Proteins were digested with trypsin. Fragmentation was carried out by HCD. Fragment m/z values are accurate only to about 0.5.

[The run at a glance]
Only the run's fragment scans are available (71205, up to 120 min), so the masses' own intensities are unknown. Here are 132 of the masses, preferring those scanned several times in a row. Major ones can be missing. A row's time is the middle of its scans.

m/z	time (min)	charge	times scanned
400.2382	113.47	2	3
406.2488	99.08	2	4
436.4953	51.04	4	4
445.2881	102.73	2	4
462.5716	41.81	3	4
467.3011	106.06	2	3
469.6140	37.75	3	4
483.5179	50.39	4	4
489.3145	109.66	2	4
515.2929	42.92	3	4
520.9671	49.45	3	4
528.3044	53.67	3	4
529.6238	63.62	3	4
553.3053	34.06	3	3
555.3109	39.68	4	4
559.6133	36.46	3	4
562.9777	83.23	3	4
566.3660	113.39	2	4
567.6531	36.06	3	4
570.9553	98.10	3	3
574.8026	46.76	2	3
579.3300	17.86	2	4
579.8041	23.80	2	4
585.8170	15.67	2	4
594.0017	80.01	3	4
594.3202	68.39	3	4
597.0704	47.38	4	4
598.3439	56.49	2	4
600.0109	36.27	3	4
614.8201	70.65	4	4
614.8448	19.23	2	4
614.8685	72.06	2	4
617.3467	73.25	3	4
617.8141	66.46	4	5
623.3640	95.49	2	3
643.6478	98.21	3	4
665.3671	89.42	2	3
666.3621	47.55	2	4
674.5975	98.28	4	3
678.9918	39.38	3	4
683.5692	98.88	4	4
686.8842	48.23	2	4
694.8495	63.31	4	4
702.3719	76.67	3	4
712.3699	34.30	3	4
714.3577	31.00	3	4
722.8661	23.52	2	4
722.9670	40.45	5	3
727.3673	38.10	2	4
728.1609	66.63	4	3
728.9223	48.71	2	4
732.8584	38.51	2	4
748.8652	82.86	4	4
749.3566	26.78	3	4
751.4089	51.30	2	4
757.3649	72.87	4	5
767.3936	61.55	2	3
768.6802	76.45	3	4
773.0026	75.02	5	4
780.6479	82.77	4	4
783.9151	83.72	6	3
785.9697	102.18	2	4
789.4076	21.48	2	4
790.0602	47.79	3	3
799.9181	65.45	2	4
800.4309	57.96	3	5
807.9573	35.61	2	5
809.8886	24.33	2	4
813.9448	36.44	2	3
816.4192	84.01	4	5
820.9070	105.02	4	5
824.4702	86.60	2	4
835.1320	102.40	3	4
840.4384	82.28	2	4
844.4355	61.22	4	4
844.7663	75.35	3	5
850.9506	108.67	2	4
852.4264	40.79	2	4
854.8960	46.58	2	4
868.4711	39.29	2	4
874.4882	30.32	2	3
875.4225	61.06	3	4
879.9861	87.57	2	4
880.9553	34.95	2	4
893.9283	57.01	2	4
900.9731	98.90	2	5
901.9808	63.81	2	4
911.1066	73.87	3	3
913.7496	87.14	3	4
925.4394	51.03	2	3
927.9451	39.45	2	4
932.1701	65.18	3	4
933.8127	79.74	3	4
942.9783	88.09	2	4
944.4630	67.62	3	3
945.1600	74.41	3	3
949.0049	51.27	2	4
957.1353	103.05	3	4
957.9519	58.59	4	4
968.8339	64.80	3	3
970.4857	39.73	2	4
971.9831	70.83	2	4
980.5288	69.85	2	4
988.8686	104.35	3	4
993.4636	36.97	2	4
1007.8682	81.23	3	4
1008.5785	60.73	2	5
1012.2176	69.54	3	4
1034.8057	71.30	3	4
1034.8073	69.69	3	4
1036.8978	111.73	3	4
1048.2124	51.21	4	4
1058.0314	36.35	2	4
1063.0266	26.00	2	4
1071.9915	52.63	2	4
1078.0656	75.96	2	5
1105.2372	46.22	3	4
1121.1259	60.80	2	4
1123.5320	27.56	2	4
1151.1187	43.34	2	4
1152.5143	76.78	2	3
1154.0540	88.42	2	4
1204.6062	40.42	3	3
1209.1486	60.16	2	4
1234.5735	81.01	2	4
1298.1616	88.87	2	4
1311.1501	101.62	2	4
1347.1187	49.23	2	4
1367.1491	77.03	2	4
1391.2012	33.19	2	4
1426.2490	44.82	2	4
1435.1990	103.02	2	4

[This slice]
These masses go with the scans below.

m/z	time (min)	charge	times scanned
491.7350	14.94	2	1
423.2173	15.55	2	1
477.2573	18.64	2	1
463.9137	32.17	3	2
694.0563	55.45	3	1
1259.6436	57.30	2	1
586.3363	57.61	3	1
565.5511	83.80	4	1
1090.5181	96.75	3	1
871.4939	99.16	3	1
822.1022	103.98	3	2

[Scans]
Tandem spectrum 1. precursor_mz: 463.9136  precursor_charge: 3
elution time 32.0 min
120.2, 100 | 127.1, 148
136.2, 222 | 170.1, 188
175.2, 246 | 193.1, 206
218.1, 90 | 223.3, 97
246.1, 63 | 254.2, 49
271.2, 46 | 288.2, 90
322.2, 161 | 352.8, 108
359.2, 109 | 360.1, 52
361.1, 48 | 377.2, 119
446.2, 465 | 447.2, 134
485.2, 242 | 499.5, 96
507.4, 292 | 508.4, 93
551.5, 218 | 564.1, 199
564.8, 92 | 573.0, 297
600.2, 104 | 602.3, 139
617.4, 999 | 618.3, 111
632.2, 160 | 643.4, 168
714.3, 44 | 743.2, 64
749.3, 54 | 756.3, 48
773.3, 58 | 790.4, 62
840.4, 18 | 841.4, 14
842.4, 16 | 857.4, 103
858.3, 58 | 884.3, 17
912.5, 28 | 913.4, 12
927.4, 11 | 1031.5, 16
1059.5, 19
Best candidate: NMERELK[+43.0058]SAIR, 0.90
Annotation: y5 at 617.4 | y4 at 446.2 | y9 2+ at 573.0 | b8-H2O 2+ at 507.4 | y1 at 175.2 | y4 isotope at 447.2 | y5 isotope at 618.3 | y3 at 359.2 | y8-H2O 2+ at 499.5 | a2 at 218.1 | y2 at 288.2 | b2 at 246.1 | b6 at 773.3 | b6-NH3 at 756.3 | y2-NH3 at 271.2 | b8 at 1031.5

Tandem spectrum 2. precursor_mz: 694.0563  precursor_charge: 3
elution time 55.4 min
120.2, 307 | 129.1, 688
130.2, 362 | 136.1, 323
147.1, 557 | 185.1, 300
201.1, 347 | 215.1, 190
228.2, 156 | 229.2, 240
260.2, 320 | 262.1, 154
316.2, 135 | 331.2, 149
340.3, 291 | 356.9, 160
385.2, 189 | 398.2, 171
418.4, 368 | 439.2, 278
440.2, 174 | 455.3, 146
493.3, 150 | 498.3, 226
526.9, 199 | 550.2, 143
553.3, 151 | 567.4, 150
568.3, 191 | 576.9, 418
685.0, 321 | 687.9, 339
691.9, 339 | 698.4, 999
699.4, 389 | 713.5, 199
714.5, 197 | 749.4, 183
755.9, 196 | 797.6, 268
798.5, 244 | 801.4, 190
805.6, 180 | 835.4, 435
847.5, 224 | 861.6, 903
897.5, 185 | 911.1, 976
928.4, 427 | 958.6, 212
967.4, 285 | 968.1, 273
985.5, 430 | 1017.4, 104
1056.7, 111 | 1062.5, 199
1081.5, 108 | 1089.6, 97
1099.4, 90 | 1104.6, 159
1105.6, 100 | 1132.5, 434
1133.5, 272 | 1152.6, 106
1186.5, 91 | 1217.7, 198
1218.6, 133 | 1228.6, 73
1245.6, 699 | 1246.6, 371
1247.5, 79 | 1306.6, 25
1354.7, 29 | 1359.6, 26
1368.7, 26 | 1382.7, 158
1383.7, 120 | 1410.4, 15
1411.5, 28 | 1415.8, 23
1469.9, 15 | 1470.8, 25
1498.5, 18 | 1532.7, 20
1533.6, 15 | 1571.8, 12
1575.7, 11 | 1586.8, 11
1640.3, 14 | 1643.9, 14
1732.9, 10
Best candidate: RVELITTDGFLHPNQVLK, 0.99
Annotation: y6 at 698.4 | b16 2+ at 911.1 | b15 2+ at 861.6 | b11 at 1245.6 | a1 or y1-H2O at 129.1 | y1 at 147.1 | y7 at 835.4 | b10 at 1132.5 | b9 at 985.5 | b8 at 928.4 | y10 2+ at 576.9 | y6 isotope at 699.4 | b11 isotope at 1246.6 | y7 2+ at 418.4 | b12 2+ at 691.9 | precursor-H2O 3+ at 687.9 | y12 2+ at 685.0 | y2 at 260.2 | Imm-F at 120.2 | b10 isotope at 1133.5 | b14 2+ at 797.6 | b4 at 498.3 | b17-H2O 2+ at 958.6 | b3 at 385.2 | b6 2+ at 356.9 | b12 at 1382.7 | a2 at 228.2 | b9 2+ at 493.3 | b12 isotope at 1383.7 | y10 at 1152.6 | b11-NH3 at 1228.6 | a12 at 1354.7 | y12 at 1368.7 | y13 at 1469.9

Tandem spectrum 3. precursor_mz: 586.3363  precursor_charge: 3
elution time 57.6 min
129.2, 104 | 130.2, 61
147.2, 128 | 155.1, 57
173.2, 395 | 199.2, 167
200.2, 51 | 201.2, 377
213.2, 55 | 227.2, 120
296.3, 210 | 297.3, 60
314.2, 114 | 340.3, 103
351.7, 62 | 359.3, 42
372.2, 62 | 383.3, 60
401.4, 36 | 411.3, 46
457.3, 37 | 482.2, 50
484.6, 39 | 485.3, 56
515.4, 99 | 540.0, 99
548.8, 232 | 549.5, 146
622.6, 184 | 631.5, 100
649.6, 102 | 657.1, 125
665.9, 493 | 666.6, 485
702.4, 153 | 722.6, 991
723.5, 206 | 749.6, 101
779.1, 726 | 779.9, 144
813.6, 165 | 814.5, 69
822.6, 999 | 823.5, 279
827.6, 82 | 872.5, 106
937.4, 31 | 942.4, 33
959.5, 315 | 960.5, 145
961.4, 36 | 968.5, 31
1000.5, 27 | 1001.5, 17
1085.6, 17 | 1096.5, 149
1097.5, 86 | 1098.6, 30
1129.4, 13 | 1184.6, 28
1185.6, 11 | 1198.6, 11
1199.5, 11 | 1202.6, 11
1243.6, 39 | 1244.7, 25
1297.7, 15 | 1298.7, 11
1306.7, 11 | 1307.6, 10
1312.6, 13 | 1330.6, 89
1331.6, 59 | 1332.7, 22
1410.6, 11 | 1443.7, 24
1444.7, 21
Best candidate: LSIISFHSLEDRIVK, 0.99
Annotation: y14 2+ at 822.6 | y12 2+ at 722.6 | y13 2+ at 779.1 | y11 2+ at 665.9 | a2 at 173.2 | b2 at 201.2 | y8 at 959.5 | y9 2+ or y14 3+ at 548.8 | b3-H2O at 296.3 | y10 2+ at 622.6 | y14-H2O 2+ at 813.6 | y9 at 1096.5 | y8 isotope at 960.5 | y1 at 147.2 | y11-H2O 2+ at 657.1 | b3 at 314.2 | y7 at 872.5 | y1-H2O at 129.2 | y9-H2O 2+ at 540.0 | y4 at 515.4 | y11 at 1330.6 | y9 isotope at 1097.5 | y11 isotope at 1331.6 | y12 3+ at 482.2 | y3 at 359.3 | y10 at 1243.6 | y8-NH3 at 942.4 | y10 isotope at 1244.7 | y12 at 1443.7 | y12 isotope at 1444.7

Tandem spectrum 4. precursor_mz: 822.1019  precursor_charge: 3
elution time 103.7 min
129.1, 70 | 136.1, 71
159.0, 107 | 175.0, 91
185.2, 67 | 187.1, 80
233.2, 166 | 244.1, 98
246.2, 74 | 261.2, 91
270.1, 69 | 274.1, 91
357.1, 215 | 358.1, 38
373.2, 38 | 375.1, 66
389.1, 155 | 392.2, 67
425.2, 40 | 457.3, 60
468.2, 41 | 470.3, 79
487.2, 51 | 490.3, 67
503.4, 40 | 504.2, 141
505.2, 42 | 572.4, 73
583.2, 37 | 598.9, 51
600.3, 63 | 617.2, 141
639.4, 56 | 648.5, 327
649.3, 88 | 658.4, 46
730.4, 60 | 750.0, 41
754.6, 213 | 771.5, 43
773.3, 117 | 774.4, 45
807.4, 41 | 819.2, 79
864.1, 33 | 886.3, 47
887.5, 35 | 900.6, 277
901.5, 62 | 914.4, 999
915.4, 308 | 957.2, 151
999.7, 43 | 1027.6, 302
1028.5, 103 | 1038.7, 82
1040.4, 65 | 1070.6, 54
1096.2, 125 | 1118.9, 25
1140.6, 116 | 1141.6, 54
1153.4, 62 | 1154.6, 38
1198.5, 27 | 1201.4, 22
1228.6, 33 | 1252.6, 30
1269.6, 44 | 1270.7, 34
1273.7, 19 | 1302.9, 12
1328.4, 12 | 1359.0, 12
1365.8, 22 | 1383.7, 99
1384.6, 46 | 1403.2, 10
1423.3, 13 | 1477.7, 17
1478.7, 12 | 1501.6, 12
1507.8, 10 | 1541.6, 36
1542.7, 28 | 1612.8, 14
Best candidate: SWDYLYEPDPKALLDTLLRR, 0.99
Annotation: y11 2+ at 648.5 | y15 2+ at 900.6 | y13 2+ at 754.6 | b3 at 389.1 | y16 2+ at 957.2 | y18 2+ at 1096.2 | y6 at 773.3 | Imm-W at 159.0 | b2 at 274.1 | y1 at 175.0 | y17 2+ at 1038.7 | Imm-Y at 136.1 | y11-H2O 2+ at 639.4 | y9 at 1070.6 | y7 at 886.3 | y5 at 658.4 | y6 isotope at 774.4 | y8 at 999.7 | y10 at 1198.5 | y13 at 1507.8

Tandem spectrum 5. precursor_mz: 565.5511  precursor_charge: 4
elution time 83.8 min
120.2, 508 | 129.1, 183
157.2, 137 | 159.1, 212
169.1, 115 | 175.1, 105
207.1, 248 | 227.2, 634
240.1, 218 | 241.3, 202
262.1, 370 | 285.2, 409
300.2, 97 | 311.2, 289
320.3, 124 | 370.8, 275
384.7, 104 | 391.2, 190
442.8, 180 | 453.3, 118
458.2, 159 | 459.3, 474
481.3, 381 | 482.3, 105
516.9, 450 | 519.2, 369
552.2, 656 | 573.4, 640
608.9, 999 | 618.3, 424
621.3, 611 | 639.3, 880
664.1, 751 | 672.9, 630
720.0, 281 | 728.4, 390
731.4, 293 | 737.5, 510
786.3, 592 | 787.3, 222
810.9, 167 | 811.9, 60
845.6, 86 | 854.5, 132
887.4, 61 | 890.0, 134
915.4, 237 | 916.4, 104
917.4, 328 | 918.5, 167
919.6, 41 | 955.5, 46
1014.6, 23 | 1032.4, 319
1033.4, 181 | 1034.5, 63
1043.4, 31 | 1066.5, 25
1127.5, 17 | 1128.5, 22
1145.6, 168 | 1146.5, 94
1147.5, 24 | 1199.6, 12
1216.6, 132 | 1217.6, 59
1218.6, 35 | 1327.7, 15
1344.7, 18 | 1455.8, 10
Best candidate: RQPVASFEQALDWLVKESR, 0.99
Annotation: y10 2+ at 608.9 | b6 at 639.3 | b5 at 552.2 | y9 2+ at 573.4 | y11 2+ at 672.9 | b6-H2O at 621.3 | b7 at 786.3 | y12 2+ at 737.5 | Imm-F at 120.2 | y7 2+ at 459.3 | y8 2+ at 516.9 | y5 at 618.3 | b2 at 285.2 | b4 at 481.3 | y2 at 262.1 | y4 at 519.2 | y7 at 917.4 | y8 at 1032.4 | y6 at 731.4 | b8 at 915.4 | b7 isotope at 787.3 | Imm-W at 159.1 | y3 at 391.2 | a1 at 129.1 | y8 isotope at 1033.4 | y9 at 1145.6 | y13 2+ at 810.9 | y7 isotope at 918.5 | b8 2+ at 458.2 | y15 2+ at 890.0 | y10 at 1216.6 | y14 2+ at 854.5 | b6 2+ at 320.3 | a4 at 453.3 | b4 isotope at 482.3 | y1 at 175.1 | b8 isotope at 916.4 | y9 isotope at 1146.5 | y14-H2O 2+ at 845.6 | a8 at 887.4 | y10 isotope at 1217.6 | b9 at 1043.4 | y9-NH3 at 1128.5 | y11 at 1344.7 | y9-H2O at 1127.5

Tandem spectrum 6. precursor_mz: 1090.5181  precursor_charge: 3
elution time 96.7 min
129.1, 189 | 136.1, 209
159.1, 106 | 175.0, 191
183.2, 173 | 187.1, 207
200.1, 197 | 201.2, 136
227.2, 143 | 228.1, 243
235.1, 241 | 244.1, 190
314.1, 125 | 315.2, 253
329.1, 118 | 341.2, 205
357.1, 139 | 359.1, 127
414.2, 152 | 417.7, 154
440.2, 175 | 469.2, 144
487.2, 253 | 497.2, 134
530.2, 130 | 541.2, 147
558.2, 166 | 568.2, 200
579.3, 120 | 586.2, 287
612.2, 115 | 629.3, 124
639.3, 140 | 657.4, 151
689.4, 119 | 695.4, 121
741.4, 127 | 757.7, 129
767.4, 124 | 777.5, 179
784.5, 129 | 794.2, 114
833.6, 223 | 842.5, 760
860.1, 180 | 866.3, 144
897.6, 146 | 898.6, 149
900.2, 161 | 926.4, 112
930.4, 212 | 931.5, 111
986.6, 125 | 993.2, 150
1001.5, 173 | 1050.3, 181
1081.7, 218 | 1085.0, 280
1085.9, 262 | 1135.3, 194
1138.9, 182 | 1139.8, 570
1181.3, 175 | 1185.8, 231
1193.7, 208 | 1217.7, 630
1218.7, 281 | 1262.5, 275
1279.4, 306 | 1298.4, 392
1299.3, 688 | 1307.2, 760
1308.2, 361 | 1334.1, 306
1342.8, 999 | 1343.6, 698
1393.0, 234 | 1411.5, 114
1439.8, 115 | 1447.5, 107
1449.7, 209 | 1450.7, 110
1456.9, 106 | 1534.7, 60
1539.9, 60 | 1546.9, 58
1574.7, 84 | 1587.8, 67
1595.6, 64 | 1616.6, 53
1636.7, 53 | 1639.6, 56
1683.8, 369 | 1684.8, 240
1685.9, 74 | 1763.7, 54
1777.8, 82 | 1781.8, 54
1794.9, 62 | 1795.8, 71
Best candidate: GDGEQVAGGETVANWDPHTMPVITE[+14.0157]VSGFVR, 0.25; else GDGEQVAGGETVANWDPHTMPVITEVSGFVR[+14.0157], 0.05
The fragments leave the site open.
Annotation under the best match: y25 2+ at 1342.8 | y15 2+ or b17 2+ at 842.5 | y24 2+ at 1307.2 | y11 at 1217.7 | y24-H2O 2+ at 1298.4 | b17 or y15 at 1683.8 | y25-H2O 2+ or y25-NH3 2+ at 1334.1 | b6 at 586.2 | y11 isotope at 1218.7 | b5 at 487.2 | y21 2+ at 1185.8 | y13 at 1449.7 | b4-H2O at 341.2 | b6-H2O at 568.2 | y20 2+ at 1135.3 | y1 at 175.0 | y18 2+ at 1050.3 | b11 at 1001.5 | y16 2+ at 900.2 | b7 at 657.4 | y17 2+ at 993.2 | b5-H2O at 469.2 | b7-H2O at 639.3 | b4 at 359.1 | a7 at 629.3 | b16 2+ or y14 2+ at 794.2 | y13 isotope at 1450.7 | Imm-W at 159.1 | y16-NH3 at 1781.8

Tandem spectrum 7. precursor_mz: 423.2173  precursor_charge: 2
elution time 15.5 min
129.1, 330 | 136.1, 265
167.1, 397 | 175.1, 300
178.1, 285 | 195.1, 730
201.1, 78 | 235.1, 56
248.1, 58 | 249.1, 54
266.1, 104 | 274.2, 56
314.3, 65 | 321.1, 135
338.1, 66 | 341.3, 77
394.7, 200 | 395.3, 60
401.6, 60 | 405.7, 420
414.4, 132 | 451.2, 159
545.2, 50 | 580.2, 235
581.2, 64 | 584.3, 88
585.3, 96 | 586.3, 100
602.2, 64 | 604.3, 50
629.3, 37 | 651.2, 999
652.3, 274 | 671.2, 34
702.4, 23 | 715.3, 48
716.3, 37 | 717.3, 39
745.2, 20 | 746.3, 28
Best candidate: GHAELYR, 0.99
Annotation: y5 at 651.2 | b2 at 195.1 | a2 at 167.1 | y1 at 175.1 | y5 isotope at 652.3 | Imm-Y at 136.1 | y4 at 580.2 | y6 2+ at 394.7 | y3 at 451.2 | y2-NH3 at 321.1 | precursor-H2O 2+ at 414.4 | b3 at 266.1 | y2 at 338.1 | y4 isotope at 581.2 | b3-H2O at 248.1 | b6 at 671.2

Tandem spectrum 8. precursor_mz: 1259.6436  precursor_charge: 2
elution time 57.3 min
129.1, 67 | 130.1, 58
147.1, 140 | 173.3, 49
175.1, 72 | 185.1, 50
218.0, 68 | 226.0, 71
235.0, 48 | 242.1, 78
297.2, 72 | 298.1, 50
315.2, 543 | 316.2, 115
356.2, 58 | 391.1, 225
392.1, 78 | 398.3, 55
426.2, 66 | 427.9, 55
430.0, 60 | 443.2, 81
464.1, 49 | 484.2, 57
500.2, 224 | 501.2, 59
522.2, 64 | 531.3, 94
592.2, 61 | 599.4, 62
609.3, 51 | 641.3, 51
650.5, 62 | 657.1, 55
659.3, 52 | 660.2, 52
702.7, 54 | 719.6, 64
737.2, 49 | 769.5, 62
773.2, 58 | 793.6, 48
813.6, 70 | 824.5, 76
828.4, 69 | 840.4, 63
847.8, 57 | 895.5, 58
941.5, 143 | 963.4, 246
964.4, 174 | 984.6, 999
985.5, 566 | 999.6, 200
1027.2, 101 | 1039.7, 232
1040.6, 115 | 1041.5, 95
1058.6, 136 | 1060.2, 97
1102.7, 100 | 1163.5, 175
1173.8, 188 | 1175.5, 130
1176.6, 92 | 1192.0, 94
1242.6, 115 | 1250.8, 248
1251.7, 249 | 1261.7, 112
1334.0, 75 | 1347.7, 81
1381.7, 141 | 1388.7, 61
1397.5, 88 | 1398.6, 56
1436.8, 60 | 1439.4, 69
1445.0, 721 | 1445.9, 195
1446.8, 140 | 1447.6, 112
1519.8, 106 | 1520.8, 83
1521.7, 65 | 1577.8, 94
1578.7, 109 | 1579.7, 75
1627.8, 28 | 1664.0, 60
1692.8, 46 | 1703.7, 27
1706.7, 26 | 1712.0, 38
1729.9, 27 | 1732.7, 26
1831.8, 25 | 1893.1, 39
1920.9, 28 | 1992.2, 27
Best candidate: GDRTTPSIIAYTQDGETLVGQPAK, 0.99
Annotation: a10 at 984.6 | y3 at 315.2 | precursor-H2O 2+ at 1250.8 | y5 at 500.2 | y10 at 999.6 | y22 2+ at 1173.8 | b9 at 941.5 | y1 at 147.1 | b11 at 1175.5 | y12 at 1242.6 | y15 isotope at 1578.7 | b14 at 1519.8 | b21 2+ at 1102.7 | b5 at 531.3 | y15 at 1577.8 | b11 isotope at 1176.6 | b14 isotope at 1520.8 | y4 at 443.2 | y3-H2O at 297.2 | b8 at 828.4 | y2 at 218.0 | y1-H2O at 129.1 | y4-NH3 at 426.2 | y6 at 599.4 | y5 isotope at 501.2

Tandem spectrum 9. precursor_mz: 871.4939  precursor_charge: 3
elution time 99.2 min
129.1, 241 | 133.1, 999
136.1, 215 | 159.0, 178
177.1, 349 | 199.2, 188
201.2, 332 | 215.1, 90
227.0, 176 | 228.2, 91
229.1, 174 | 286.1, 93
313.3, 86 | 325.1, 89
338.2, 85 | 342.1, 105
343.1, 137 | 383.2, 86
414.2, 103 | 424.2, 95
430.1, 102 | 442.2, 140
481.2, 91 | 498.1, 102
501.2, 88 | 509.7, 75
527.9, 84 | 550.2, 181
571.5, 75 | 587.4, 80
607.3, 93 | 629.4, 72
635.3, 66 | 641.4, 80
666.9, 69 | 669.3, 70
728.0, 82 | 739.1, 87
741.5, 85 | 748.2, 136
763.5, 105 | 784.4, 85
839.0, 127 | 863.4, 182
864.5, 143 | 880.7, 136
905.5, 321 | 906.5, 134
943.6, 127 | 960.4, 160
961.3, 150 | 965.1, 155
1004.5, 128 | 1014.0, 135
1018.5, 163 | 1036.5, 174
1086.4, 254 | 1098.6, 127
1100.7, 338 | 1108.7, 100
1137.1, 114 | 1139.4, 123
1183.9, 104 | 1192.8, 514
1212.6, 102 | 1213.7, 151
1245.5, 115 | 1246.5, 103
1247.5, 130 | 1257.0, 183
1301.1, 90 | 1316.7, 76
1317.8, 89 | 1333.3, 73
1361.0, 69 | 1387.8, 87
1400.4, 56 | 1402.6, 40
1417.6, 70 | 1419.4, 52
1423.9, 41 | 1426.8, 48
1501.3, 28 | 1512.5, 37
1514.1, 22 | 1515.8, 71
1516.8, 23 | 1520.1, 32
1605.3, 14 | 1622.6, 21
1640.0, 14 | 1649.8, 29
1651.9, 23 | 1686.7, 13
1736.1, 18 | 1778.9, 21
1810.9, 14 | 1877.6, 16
Best candidate: VEGGVVDLNTLKAANIIGIQIEFAK, 0.99
Annotation: y23 2+ at 1192.8 | a2 at 201.2 | y8 at 905.5 | y20 2+ at 1086.4 | y1-H2O at 129.1 | y24 2+ at 1257.0 | y19 2+ at 1036.5 | b2 at 229.1 | y9 at 1018.5 | b5 at 442.2 | b4 at 343.1 | y8 isotope at 906.5 | y23-H2O 2+ at 1183.9 | a5 at 414.2 | b5-H2O at 424.2 | b3 at 286.1 | y5 at 607.3 | b4-H2O at 325.1 | y13 at 1387.8 | b15 2+ at 741.5 | y12 at 1316.7 | y9 2+ at 509.7 | y14 at 1515.8 | y14 isotope at 1516.8

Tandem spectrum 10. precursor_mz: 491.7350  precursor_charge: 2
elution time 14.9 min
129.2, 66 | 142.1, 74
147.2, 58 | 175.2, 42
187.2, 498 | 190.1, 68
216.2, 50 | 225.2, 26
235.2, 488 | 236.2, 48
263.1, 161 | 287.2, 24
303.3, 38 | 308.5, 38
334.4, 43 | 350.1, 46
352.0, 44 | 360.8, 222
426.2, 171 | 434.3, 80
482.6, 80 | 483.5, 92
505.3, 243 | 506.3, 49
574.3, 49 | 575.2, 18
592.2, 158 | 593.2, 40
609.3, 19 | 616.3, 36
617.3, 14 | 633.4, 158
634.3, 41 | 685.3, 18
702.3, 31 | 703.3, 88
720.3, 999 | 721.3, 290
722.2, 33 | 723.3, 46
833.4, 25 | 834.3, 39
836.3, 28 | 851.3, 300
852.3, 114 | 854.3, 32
Best candidate: MMSQAMRK, 0.99
Annotation: y6 at 720.3 | a2 at 235.2 | y7 at 851.3 | y6 isotope at 721.3 | y4 at 505.3 | y6 2+ at 360.8 | y7 2+ at 426.2 | b2 at 263.1 | y5 at 633.4 | y7 isotope at 852.3 | precursor-NH3 2+ at 483.5 | y6-NH3 at 703.3 | y3 at 434.3 | y1-H2O at 129.2 | y1 at 147.2 | y4 isotope at 506.3 | b3 at 350.1 | y5 isotope at 634.3 | y7-NH3 at 834.3 | y2 at 303.3 | y5-NH3 at 616.3 | y6-H2O at 702.3 | b7 at 836.3 | y7-H2O at 833.4 | y5-NH3 isotope at 617.3

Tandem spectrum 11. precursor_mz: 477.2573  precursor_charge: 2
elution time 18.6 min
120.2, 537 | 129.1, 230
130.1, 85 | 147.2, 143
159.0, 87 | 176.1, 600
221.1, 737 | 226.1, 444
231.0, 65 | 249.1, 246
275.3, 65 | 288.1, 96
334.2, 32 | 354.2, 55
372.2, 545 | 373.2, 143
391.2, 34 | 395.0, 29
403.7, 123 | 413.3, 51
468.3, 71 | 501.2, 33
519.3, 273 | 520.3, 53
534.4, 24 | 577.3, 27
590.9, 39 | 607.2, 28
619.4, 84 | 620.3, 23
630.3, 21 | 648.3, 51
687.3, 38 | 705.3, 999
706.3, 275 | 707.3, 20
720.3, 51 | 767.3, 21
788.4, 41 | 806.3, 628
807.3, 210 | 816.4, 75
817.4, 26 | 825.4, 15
Best candidate: FTGEFPKK, 0.99
Annotation: y6 at 705.3 | a2 at 221.1 | y7 at 806.3 | y3 at 372.2 | y6 isotope at 706.3 | y4 at 519.3 | b2 at 249.1 | y1-H2O at 129.1 | y3 isotope at 373.2 | y1 at 147.2 | y7 2+ at 403.7 | b3-H2O at 288.1 | precursor-H2O 2+ at 468.3 | b2-H2O at 231.0 | y2 at 275.3 | y3-H2O at 354.2 | y4 isotope at 520.3 | y5 at 648.3 | y7-H2O at 788.4 | y6-H2O at 687.3 | y4-H2O at 501.2 | y5-H2O at 630.3

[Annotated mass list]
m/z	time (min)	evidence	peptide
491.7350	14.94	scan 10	MMSQAMRK
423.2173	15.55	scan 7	GHAELYR
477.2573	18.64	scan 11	FTGEFPKK
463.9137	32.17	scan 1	NMERELK[+43.0058]SAIR
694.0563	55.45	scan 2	RVELITTDGFLHPNQVLK
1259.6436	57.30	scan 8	GDRTTPSIIAYTQDGETLVGQPAK
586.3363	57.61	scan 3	LSIISFHSLEDRIVK
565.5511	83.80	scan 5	RQPVASFEQALDWLVKESR
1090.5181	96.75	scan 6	GDGEQVAGGETVANWDPHTMPVITE[+14.0157]VSGFVR (only a guess)
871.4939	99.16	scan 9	VEGGVVDLNTLKAANIIGIQIEFAK
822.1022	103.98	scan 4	SWDYLYEPDPKALLDTLLRR